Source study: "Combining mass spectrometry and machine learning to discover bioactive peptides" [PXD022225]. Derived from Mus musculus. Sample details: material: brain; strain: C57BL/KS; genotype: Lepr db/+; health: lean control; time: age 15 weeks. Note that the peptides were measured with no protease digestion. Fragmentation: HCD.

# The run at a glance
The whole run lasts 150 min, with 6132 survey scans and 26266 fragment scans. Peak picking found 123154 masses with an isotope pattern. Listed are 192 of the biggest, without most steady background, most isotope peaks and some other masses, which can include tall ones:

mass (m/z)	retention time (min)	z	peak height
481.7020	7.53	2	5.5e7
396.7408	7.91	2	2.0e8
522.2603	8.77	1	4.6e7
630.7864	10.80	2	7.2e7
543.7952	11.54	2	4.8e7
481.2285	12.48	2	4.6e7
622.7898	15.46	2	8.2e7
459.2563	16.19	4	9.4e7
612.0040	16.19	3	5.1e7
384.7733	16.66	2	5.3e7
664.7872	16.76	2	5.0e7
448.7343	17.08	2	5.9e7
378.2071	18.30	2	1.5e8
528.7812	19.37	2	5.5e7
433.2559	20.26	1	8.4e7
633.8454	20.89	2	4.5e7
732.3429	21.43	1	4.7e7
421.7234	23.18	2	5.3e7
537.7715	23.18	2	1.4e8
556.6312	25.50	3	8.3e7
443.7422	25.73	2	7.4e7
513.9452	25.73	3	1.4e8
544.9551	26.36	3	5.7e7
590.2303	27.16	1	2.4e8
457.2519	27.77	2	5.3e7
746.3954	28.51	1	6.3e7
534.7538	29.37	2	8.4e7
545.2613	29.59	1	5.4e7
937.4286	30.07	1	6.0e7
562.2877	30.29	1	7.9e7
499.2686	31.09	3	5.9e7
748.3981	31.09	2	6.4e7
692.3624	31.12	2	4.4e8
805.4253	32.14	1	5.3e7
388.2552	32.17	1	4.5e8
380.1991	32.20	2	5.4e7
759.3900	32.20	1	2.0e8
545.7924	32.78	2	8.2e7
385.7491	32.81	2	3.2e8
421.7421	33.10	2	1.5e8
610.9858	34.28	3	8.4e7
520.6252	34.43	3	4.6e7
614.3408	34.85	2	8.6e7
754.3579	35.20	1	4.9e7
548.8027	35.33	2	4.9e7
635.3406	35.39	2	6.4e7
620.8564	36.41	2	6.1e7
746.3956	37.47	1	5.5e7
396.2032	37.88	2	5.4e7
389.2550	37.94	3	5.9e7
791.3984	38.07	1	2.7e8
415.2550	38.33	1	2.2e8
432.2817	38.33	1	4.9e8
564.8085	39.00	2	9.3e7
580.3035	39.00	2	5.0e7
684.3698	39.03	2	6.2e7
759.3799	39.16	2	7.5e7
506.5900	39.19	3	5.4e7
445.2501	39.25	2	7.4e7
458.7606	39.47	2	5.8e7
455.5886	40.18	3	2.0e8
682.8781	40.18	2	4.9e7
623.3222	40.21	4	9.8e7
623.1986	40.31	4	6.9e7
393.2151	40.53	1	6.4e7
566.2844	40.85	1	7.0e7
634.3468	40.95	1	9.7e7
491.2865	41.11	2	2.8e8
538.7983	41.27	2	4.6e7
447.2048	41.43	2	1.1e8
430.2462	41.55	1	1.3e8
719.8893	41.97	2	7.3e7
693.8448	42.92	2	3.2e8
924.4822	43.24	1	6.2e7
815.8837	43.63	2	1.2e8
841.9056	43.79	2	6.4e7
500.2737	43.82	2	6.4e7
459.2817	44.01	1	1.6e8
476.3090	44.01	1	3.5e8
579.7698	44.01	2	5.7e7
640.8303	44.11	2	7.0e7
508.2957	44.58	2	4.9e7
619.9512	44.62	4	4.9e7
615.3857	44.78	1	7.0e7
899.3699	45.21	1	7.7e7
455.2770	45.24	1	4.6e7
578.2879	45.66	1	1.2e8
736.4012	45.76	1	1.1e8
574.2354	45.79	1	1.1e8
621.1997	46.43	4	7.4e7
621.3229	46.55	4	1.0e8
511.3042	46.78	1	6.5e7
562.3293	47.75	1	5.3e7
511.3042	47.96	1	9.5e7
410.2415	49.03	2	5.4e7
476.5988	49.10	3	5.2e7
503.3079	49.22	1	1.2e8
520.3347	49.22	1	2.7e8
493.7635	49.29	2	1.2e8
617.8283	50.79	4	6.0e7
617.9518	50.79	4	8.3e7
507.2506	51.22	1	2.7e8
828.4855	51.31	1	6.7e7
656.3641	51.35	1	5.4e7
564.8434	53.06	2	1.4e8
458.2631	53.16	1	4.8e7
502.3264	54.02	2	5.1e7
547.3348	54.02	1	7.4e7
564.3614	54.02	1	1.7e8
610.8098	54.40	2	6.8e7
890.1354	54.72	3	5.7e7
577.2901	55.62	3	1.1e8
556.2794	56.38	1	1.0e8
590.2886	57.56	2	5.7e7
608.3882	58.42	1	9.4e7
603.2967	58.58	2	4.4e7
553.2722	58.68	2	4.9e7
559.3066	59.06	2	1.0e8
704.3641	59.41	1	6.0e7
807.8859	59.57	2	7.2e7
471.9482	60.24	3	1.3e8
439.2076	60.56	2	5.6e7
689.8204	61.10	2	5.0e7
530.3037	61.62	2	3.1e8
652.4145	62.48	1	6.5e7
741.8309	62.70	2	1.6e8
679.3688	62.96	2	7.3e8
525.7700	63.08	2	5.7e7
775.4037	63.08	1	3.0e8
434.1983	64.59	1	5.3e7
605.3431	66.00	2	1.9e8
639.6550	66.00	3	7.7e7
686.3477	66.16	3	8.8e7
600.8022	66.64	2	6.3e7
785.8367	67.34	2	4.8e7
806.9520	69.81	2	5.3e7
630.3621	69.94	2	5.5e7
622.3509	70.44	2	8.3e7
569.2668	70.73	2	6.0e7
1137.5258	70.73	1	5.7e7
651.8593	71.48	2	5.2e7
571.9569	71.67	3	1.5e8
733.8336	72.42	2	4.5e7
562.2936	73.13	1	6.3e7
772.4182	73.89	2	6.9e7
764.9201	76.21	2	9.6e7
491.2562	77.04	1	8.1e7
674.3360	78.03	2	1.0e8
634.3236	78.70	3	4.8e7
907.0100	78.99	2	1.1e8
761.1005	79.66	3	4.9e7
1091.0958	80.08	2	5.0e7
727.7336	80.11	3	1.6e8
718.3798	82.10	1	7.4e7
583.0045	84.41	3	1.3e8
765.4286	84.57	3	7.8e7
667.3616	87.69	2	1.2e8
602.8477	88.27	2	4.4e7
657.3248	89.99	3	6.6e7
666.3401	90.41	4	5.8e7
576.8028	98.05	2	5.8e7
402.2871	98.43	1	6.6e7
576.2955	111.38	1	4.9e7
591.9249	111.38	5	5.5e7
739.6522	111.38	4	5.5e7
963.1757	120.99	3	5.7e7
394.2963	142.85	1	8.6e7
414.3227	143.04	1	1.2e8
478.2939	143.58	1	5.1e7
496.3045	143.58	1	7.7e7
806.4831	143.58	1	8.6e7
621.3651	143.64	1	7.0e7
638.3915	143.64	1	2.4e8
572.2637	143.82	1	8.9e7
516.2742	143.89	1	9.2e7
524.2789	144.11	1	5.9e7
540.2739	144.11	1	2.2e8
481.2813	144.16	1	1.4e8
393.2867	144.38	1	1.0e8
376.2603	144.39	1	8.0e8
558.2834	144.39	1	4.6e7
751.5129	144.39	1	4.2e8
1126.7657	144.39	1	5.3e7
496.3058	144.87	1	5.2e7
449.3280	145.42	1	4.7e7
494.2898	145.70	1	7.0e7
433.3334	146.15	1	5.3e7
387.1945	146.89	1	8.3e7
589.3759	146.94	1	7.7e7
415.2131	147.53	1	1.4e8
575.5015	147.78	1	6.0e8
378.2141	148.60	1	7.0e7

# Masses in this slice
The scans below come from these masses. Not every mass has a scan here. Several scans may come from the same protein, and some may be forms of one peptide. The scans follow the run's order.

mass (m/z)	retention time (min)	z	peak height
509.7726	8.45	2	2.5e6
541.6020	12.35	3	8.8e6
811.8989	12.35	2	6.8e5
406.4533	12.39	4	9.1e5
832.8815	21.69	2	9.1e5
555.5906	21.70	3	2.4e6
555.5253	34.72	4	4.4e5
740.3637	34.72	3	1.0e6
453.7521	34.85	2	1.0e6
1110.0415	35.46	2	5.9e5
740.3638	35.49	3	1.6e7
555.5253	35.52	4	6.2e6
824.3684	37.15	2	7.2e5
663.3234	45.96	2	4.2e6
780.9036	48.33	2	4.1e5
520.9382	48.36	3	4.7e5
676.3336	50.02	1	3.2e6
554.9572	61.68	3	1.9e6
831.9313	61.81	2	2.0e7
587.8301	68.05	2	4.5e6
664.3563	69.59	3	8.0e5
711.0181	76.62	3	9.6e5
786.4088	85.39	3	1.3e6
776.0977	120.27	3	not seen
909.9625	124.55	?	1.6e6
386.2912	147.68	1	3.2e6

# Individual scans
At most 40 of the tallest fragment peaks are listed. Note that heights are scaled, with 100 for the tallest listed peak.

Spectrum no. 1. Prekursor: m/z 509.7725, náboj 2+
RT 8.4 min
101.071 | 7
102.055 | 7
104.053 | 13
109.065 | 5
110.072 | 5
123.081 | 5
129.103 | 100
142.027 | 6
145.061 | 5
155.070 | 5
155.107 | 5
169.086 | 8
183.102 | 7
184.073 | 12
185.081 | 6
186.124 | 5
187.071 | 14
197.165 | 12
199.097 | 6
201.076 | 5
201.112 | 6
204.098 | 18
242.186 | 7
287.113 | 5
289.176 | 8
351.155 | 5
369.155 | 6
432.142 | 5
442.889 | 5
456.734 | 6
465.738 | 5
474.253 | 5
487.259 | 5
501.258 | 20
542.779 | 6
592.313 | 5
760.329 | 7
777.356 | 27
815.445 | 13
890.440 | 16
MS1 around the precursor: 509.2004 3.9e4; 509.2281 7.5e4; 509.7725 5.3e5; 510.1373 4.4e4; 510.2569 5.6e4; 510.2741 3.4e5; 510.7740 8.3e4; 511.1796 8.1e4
Top candidate: KIGKEMQNA
Certainty: 90%
Peak labels: 101.071 is imm. Q | 102.055 is imm. E | 104.053 is imm. M | 187.071 is y2-NH3 | 204.098 is y2 | 242.186 is b2 | 456.734 is b8-NH3^2 | 501.258 is parent-NH3^2 | 760.329 is y7-NH3 | 777.356 is y7 | 815.445 is b7 | 890.440 is y8

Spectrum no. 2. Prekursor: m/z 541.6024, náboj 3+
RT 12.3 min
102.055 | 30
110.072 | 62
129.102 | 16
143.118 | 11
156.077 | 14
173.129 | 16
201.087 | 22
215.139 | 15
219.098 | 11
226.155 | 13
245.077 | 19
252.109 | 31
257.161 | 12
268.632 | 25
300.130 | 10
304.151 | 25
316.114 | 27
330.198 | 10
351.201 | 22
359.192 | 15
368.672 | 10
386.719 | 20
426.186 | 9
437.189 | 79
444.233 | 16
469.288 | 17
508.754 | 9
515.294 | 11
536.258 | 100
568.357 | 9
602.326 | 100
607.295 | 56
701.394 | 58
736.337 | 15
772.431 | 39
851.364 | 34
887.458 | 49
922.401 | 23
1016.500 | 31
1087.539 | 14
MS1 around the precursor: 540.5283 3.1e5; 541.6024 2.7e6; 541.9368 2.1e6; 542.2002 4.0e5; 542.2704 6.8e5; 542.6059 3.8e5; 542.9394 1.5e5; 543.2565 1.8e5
Top candidate: HNGQVAEDAVSRPKD
Certainty: 99%
Peak labels: 102.055 is imm. E | 110.072 is imm. H | 201.087 is AE internal | 219.098 is b4^2 | 226.155 is PK internal | 245.077 is ED internal | 252.109 is b2 | 268.632 is b5^2 | 300.130 is NGQ internal | 304.151 is b6^2 | 316.114 is AED internal | 351.201 is y6^2 | 359.192 is y3 | 368.672 is b7^2 | 386.719 is y7^2 | 426.186 is b8^2 | 437.189 is b4 | 444.233 is y8^2 | 469.288 is SRPK internal | 508.754 is y9^2 | 515.294 is y4 | 536.258 is b5 | 602.326 is y5 | 607.295 is b6 | 701.394 is y6 | 736.337 is b7 | 772.431 is y7 | 851.364 is b8 | 887.458 is y8 | 922.401 is b9 | 1016.500 is y9 | 1087.539 is y10

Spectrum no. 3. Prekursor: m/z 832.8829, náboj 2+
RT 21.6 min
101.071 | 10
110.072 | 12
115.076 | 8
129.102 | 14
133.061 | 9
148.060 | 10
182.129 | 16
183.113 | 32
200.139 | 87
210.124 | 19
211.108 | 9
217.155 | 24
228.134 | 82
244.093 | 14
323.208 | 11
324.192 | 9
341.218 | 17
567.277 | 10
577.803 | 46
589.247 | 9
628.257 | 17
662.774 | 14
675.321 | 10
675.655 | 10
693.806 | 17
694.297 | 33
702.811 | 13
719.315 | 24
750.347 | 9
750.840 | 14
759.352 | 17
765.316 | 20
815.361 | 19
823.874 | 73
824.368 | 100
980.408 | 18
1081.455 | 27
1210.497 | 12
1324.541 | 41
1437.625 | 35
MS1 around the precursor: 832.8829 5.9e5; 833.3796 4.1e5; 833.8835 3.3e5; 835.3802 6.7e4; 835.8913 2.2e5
Top candidate: QVINETSQHHDDLE
Certainty: 99%
Peak labels: 101.071 is a1 | 110.072 is imm. H | 148.060 is y1 | 200.139 is a2 | 210.124 is b2-H2O | 211.108 is b2-NH3 | 228.134 is b2 | 244.093 is NE internal | 323.208 is b3-H2O | 324.192 is b3-NH3 | 341.218 is b3 | 567.277 is b5-NH3 | 628.257 is y5 | 662.774 is y11^2 | 693.806 is b12-H2O^2 | 694.297 is b12-NH3^2 | 702.811 is b12^2 | 719.315 is y12^2 | 750.347 is b13-H2O^2 | 750.840 is b13-NH3^2 | 759.352 is b13^2 | 765.316 is y6 | 823.874 is parent-H2O^2 | 824.368 is parent-NH3^2 | 980.408 is y8 | 1081.455 is y9 | 1210.497 is y10 | 1324.541 is y11 | 1437.625 is y12

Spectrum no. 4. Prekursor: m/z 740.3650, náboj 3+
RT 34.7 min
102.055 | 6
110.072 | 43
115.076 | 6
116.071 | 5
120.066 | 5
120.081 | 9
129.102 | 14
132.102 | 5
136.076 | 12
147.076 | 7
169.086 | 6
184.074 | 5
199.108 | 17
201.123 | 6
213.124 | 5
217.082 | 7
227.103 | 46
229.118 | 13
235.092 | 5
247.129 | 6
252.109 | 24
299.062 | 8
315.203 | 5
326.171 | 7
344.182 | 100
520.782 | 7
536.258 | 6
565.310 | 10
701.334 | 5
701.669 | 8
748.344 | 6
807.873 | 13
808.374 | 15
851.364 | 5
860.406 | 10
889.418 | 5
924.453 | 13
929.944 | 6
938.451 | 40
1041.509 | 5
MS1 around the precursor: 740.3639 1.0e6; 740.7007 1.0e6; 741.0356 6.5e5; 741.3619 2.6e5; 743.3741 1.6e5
Compared with scan 2, this peptide measures about 596.29 Da heavier. Shared peaks include that scan's b2, b5 and b8.
Top candidate: HNGQVAEDAVSRPKDDGVPEV
Certainty: 90%
Peak labels: 102.055 is imm. E | 110.072 is imm. H | 199.108 is PE-CO internal | 227.103 is PE internal | 229.118 is y2-H2O | 247.129 is y2 | 252.109 is b2 | 326.171 is y3-H2O | 344.182 is y3 | 536.258 is b5 | 851.364 is b8 | 860.406 is b16^2 | 929.944 is b18-NH3^2 | 938.451 is b18^2 | 1041.509 is y20^2

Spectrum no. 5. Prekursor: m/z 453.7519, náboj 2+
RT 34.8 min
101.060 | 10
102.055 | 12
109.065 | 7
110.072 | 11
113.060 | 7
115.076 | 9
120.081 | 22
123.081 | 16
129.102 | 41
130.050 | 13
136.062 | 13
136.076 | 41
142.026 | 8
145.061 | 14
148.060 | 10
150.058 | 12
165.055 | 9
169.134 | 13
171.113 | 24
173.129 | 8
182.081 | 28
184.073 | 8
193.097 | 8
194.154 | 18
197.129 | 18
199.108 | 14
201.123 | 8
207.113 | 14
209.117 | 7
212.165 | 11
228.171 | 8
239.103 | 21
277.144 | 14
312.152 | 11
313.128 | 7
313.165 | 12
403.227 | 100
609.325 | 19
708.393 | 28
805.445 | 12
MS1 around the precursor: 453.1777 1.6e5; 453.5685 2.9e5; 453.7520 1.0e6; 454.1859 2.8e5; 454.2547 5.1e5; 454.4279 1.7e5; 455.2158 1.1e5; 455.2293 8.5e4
Top candidate: TPVKIEGY
Certainty: 99%
Peak labels: 102.055 is imm. E | 136.076 is imm. Y | 169.134 is PV-CO internal | 171.113 is a2 | 182.081 is y1 | 197.129 is PV internal | 199.108 is b2 | 228.171 is VK internal | 239.103 is y2 | 403.227 is y7^2 | 609.325 is y5 | 708.393 is y6 | 805.445 is y7

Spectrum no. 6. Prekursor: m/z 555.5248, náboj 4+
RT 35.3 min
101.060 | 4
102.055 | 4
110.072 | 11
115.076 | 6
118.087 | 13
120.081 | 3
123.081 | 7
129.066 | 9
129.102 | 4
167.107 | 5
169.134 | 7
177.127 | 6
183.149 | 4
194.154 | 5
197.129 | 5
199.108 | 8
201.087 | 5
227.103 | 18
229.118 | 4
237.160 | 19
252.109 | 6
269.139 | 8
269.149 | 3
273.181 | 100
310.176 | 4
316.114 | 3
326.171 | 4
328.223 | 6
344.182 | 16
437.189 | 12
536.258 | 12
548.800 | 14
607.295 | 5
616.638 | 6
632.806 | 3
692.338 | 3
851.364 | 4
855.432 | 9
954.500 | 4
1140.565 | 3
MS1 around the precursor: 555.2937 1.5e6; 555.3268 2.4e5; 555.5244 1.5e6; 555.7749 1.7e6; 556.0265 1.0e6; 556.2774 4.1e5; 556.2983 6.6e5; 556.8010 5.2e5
Same neutral mass as scan 4, in a different charge state. Shared peaks include that scan's b2, b5, b8 and y3.
Top candidate: HNGQVAEDAVSRPKDDGVPEV
Certainty: 90%
Peak labels: 102.055 is imm. E | 110.072 is imm. H | 118.087 is y1 | 229.118 is y2-H2O | 252.109 is b2 | 316.114 is AED internal | 326.171 is y3-H2O | 344.182 is y3 | 437.189 is b4 | 536.258 is b5 | 607.295 is b6 | 632.806 is b12^2 | 851.364 is b8

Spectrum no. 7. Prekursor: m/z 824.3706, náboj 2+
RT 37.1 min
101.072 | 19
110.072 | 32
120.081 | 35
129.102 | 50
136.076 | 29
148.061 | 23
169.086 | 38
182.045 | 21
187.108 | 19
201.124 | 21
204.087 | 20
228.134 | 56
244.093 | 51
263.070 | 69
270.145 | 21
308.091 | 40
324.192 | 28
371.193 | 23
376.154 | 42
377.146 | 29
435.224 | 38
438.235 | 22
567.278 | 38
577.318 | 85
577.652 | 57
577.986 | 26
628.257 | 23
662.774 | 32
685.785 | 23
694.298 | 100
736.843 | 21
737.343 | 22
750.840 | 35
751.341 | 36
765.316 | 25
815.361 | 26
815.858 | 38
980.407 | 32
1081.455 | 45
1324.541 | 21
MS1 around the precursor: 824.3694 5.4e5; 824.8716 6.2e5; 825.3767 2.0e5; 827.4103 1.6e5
Compared with scan 3, this peptide measures about 17.02 Da lighter. Recurring here: scan 3's y1, y5, y6, y8, y9, y11 and y11^2. Moved by the same mass, divided by the ion's charge: that scan's b3 to 324.192, b12^2 to 694.298, b13^2 to 750.840.
Top candidate: [Gln->pyro-Glu]-QVINETSQHHDDLE
Certainty: 99%
Peak labels: 101.072 is imm. Q | 110.072 is imm. H | 148.061 is y1 | 228.134 is IN internal | 244.093 is NE internal | 324.192 is b3 | 438.235 is b4 | 567.278 is b5 | 628.257 is y5 | 662.774 is y11^2 | 685.785 is b12-NH3^2 | 694.298 is b12^2 | 737.343 is b7-H2O | 750.840 is b13^2 | 751.341 is b13^2 isotope | 765.316 is y6 | 815.361 is parent-H2O^2 | 815.858 is parent-NH3^2 | 980.407 is y8 | 1081.455 is y9 | 1324.541 is y11

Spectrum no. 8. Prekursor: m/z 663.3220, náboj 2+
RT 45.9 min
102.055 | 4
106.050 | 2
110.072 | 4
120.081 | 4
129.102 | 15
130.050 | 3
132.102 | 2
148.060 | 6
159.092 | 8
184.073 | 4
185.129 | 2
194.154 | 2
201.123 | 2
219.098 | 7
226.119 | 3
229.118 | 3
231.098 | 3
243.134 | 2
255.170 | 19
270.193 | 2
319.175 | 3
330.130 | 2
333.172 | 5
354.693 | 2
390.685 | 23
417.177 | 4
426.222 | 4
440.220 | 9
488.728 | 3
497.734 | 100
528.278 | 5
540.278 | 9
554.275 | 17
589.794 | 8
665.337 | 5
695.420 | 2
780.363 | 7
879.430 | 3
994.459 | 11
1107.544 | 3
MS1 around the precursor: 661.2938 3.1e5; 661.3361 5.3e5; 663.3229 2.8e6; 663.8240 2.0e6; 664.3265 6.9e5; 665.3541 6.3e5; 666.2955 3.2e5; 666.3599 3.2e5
Top candidate: [Acetyl]-SRELHDVDLAE
Certainty: 99%
Peak labels: 102.055 is a1 | 110.072 is imm. H | 130.050 is b1 | 148.060 is y1 | 185.129 is LA internal | 201.123 is DL-CO internal | 219.098 is y2 | 229.118 is DL internal | 243.134 is EL internal | 330.130 is DVD internal | 333.172 is b5^2 | 390.685 is b6^2 | 440.220 is b7^2 | 488.728 is b8-H2O^2 | 497.734 is b8^2 | 528.278 is b4 | 554.275 is b9^2 | 589.794 is b10^2 | 665.337 is b5 | 780.363 is b6 | 879.430 is b7 | 994.459 is b8 | 1107.544 is b9

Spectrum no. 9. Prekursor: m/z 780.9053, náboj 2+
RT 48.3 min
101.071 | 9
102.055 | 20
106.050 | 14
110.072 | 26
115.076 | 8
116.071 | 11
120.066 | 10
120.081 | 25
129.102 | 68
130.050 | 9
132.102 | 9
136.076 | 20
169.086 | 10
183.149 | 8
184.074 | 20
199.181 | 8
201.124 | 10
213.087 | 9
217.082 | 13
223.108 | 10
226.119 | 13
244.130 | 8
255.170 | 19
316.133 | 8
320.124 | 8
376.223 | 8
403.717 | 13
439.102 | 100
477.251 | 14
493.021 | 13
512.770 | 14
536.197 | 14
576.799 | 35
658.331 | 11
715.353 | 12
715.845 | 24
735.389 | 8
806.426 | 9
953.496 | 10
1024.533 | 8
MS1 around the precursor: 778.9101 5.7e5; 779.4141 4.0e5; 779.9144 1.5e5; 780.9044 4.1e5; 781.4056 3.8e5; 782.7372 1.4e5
Top candidate: LREGAAHAFAQYNL
Certainty: 99%
Peak labels: 101.071 is imm. Q | 102.055 is imm. E | 110.072 is imm. H | 120.081 is imm. F | 132.102 is y1 | 136.076 is imm. Y | 403.717 is b8^2 | 477.251 is b9^2 | 512.770 is b10^2 | 576.799 is b11^2 | 658.331 is b12^2 | 715.353 is b13^2 | 715.845 is y13-NH3^2 | 735.389 is b7 | 806.426 is b8 | 953.496 is b9 | 1024.533 is b10

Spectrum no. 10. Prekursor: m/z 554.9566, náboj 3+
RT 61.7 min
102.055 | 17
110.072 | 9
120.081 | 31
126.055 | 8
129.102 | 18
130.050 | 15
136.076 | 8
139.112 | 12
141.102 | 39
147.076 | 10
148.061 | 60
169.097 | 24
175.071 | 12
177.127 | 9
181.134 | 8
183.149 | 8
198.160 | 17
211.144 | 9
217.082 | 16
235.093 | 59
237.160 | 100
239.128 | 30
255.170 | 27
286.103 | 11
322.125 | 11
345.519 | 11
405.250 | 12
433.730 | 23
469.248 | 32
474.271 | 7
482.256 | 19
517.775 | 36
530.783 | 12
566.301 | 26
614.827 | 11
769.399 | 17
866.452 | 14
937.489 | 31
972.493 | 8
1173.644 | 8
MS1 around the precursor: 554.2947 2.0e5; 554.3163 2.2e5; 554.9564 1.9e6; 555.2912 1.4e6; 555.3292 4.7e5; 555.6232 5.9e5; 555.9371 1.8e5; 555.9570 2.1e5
Top candidate: APPGRPDVFPPPLSSE
Certainty: 99%
Peak labels: 102.055 is imm. E | 120.081 is imm. F | 130.050 is y1-H2O | 141.102 is a2 | 147.076 is SS-CO internal | 148.061 is y1 | 169.097 is b2 | 175.071 is SS internal | 183.149 is PL-CO internal | 211.144 is PL internal | 217.082 is y2-H2O | 235.093 is y2 | 322.125 is y3 | 405.250 is PPPL internal | 469.248 is b9^2 | 517.775 is b10^2 | 566.301 is b11^2 | 614.827 is b12^2 | 937.489 is b9

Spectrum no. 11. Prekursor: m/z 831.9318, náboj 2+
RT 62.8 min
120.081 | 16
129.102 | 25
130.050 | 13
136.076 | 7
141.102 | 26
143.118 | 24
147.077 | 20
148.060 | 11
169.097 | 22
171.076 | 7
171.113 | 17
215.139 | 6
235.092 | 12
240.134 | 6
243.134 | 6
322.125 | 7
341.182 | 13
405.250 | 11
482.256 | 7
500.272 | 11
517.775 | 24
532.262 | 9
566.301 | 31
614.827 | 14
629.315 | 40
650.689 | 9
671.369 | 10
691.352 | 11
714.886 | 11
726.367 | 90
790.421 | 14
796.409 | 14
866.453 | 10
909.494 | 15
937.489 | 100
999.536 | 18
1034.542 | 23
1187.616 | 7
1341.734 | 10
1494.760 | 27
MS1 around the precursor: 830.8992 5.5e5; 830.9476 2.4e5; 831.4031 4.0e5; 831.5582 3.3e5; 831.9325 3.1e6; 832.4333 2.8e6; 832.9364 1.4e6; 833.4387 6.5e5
The same neutral mass as scan 10, at another charge. The peaks in common include scan 10's b2, b9, b10^2, b11^2, b12^2, y1, y2 and y3.
Top candidate: APPGRPDVFPPPLSSE
Certainty: 99%
Peak labels: 120.081 is imm. F | 130.050 is y1-H2O | 141.102 is a2 | 148.060 is y1 | 169.097 is b2 | 235.092 is y2 | 322.125 is y3 | 405.250 is PPPL internal | 517.775 is b10^2 | 532.262 is y5 | 566.301 is b11^2 | 614.827 is b12^2 | 629.315 is y6 | 671.369 is b13^2 | 691.352 is b7 | 714.886 is b14^2 | 726.367 is y7 | 790.421 is b8 | 796.409 is y15^2 | 909.494 is a9 | 937.489 is b9 | 1034.542 is b10 | 1341.734 is b13 | 1494.760 is y14

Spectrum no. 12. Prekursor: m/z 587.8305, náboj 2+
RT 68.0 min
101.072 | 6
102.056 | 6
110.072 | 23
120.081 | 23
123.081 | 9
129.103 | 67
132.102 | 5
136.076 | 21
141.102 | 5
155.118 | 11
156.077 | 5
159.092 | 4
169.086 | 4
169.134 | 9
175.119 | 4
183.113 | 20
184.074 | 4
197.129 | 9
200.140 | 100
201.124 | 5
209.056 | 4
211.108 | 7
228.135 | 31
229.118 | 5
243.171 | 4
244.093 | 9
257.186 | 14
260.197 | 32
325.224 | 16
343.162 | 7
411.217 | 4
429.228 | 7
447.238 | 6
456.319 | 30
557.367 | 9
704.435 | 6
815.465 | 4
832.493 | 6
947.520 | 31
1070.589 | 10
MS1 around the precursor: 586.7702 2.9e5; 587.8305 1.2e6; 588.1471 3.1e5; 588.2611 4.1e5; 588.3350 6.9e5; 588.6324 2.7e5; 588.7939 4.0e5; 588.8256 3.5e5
Top candidate: NLDQFTPVKI
Certainty: 99%
Peak labels: 101.072 is imm. Q | 120.081 is imm. F | 132.102 is y1 | 169.134 is PV-CO internal | 197.129 is PV internal | 200.140 is a2 | 201.124 is LD-CO internal | 211.108 is b2-NH3 | 228.135 is b2 | 229.118 is LD internal | 243.171 is y2-NH3 | 244.093 is DQ internal | 260.197 is y2 | 325.224 is PVK internal | 343.162 is b3 | 456.319 is y4 | 557.367 is y5 | 704.435 is y6 | 815.465 is y7-NH3 | 832.493 is y7 | 947.520 is y8

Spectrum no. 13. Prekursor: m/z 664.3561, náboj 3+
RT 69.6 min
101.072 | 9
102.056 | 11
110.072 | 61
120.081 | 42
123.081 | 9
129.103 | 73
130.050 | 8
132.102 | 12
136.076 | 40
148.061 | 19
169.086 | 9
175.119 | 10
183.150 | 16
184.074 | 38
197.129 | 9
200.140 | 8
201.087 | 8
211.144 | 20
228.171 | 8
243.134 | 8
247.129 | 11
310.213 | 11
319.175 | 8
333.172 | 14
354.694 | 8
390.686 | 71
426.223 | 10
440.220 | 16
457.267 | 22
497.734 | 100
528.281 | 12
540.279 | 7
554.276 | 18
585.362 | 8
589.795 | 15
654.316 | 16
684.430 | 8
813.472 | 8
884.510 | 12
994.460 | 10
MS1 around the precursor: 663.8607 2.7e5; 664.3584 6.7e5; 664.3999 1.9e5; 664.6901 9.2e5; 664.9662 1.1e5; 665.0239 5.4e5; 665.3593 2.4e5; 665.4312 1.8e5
Compared with scan 8, this peptide measures about 665.42 Da heavier. Recurring here: that scan's b5^2, b6^2, b7^2, b8, b8^2, b9^2, b10^2 and y1. Moved by the same mass: scan 8's y2 to 884.510 (y8 here).
Top candidate: [Acetyl]-SRELHDVDLAEVKPLVE
Certainty: 99%
Peak labels: 102.056 is a1 | 110.072 is imm. H | 130.050 is b1 | 148.061 is y1 | 183.150 is PL-CO internal | 201.087 is AE internal | 211.144 is PL internal | 228.171 is VK internal | 243.134 is EL internal | 247.129 is y2 | 310.213 is PLV internal | 333.172 is b5^2 | 390.686 is b6^2 | 440.220 is b7^2 | 457.267 is y4 | 497.734 is b8^2 | 528.281 is b4 | 554.276 is b9^2 | 585.362 is y5 | 589.795 is b10^2 | 654.316 is b11^2 | 684.430 is y6 | 813.472 is y7 | 884.510 is y8 | 994.460 is b8

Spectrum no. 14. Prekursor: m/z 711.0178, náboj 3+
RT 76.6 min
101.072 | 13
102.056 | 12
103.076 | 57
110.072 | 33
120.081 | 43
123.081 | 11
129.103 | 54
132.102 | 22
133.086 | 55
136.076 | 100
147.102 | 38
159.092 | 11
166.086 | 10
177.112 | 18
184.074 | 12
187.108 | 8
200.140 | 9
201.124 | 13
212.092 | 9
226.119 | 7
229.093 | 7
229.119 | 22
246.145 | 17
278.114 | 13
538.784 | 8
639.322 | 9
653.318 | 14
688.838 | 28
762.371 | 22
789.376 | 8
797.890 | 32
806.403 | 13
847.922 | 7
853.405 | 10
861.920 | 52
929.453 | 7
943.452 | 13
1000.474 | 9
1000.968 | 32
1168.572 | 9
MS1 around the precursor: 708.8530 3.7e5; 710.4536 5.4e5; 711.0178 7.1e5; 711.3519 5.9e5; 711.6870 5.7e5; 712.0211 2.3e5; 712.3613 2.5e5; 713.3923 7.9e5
Compared with scan 9, this peptide measures about 570.24 Da heavier. The peaks in common include scan 9's y1. Moved by the same mass, divided by the ion's charge: that scan's b8^2 to 688.838 (b13^2 here), b9^2 to 762.371 (b14^2 here), b10^2 to 797.890 (b15^2 here), b11^2 to 861.920 (b16^2 here), b12^2 to 943.452 (b17^2 here).
Top candidate: NNDNLLREGAAHAFAQYNL
Certainty: 99%
Peak labels: 101.072 is imm. Q | 102.056 is imm. E | 110.072 is imm. H | 120.081 is imm. F | 132.102 is y1 | 136.076 is imm. Y | 229.093 is b2 | 229.119 is y2-NH3 | 246.145 is y2 | 278.114 is YN internal | 653.318 is b12^2 | 688.838 is b13^2 | 762.371 is b14^2 | 789.376 is b15-NH3^2 | 797.890 is b15^2 | 853.405 is b16-NH3^2 | 861.920 is b16^2 | 943.452 is b17^2 | 1000.474 is b18^2 | 1168.572 is b11

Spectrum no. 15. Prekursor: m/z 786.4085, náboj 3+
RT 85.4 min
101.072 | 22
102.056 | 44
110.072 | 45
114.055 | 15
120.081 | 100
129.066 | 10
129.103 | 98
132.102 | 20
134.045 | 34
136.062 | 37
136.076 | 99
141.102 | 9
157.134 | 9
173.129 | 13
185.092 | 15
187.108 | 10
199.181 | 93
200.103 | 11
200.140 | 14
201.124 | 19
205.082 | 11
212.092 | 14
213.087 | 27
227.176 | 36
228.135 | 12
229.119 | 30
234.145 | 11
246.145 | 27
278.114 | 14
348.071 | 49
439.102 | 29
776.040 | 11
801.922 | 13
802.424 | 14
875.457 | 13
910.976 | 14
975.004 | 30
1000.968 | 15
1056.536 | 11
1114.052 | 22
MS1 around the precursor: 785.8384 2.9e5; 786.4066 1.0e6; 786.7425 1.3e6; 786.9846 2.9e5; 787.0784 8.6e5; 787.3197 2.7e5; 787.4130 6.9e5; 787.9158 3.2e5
Compared with scan 14, this peptide measures about 226.17 Da heavier. The peaks in common include that scan's y1 and y2. Shifted by that mass, divided by the ion's charge: that scan's b13^2 to 801.922 (b15^2 here), b14^2 to 875.457 (b16^2 here), b15^2 to 910.976 (b17^2 here), b16^2 to 975.004 (b18^2 here), b17^2 to 1056.536 (b19^2 here).
Top candidate: LLNNDNLLREGAAHAFAQYNL
Certainty: 90%
Peak labels: 101.072 is imm. Q | 102.056 is imm. E | 110.072 is imm. H | 120.081 is imm. F | 129.066 is GA internal | 132.102 is y1 | 136.076 is imm. Y | 199.181 is a2 | 200.103 is AQ internal | 227.176 is b2 | 228.135 is y2-H2O | 229.119 is y2-NH3 | 246.145 is y2 | 278.114 is YN internal | 801.922 is b15^2 | 802.424 is b15^2 isotope | 875.457 is b16^2 | 910.976 is b17^2 | 975.004 is b18^2 | 1056.536 is b19^2 | 1114.052 is y20-NH3^2

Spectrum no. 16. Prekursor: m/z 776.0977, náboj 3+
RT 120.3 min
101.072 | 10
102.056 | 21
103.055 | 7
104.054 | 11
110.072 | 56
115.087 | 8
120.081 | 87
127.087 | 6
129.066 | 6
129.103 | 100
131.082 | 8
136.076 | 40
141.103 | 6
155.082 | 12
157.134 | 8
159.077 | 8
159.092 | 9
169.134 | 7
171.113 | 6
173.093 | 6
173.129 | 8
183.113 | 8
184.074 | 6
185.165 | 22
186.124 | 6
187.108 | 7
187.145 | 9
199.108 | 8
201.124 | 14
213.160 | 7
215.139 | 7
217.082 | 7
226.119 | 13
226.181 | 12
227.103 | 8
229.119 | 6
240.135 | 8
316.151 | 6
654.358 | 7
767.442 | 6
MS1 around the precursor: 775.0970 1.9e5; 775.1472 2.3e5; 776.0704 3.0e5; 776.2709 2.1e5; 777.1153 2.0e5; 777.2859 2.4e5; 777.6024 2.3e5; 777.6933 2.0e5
Top candidate: no peptide assigned

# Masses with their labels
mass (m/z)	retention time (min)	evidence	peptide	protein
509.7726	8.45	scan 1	KIGKEMQNA	Capza2 (or a close relative)
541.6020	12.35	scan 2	HNGQVAEDAVSRPKD	Vgf
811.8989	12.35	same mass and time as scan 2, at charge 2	HNGQVAEDAVSRPKD	Vgf
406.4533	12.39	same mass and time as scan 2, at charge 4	HNGQVAEDAVSRPKD	Vgf
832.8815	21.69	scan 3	QVINETSQHHDDLE	Vim
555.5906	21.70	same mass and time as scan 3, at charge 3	QVINETSQHHDDLE	Vim
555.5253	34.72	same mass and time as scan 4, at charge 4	HNGQVAEDAVSRPKDDGVPEV	Vgf
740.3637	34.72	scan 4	HNGQVAEDAVSRPKDDGVPEV	Vgf
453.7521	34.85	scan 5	TPVKIEGY	Capza2 (or a close relative)
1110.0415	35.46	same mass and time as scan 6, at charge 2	HNGQVAEDAVSRPKDDGVPEV	Vgf
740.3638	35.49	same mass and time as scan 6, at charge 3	HNGQVAEDAVSRPKDDGVPEV	Vgf
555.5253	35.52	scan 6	HNGQVAEDAVSRPKDDGVPEV	Vgf
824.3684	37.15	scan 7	[Gln->pyro-Glu]-QVINETSQHHDDLE	Vim
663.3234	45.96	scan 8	[Acetyl]-SRELHDVDLAE	Ndrg1
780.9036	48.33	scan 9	LREGAAHAFAQYNL	Capza2
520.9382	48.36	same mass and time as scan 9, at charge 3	LREGAAHAFAQYNL	Capza2
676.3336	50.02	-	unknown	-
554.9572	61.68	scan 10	APPGRPDVFPPPLSSE	Vgf
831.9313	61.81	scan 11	APPGRPDVFPPPLSSE	Vgf
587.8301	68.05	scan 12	NLDQFTPVKI	Capza2
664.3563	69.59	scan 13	[Acetyl]-SRELHDVDLAEVKPLVE	Ndrg1
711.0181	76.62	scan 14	NNDNLLREGAAHAFAQYNL	Capza2
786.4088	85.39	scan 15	LLNNDNLLREGAAHAFAQYNL	Capza2
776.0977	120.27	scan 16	unknown	-
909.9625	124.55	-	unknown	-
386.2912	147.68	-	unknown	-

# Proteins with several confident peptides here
- Scans 1, 5, 9, 12, 14 and 15: 6 peptides of F-actin-capping protein subunit alpha-2 (Capza2, P47754). These scans cover residues 39-70 and 278-286 of its 286 residues. 2 of the peptides could also come from a close relative.
- Scans 2, 4, 6, 10 and 11: 3 peptides of Neurosecretory protein VGF (Vgf, Q0VGU4). These scans cover residues 24-60 of its 617 residues.
- Scans 8 and 13: 2 peptides of Protein NDRG1 (Ndrg1, Q62433). These scans cover residues 2-18 of its 394 residues.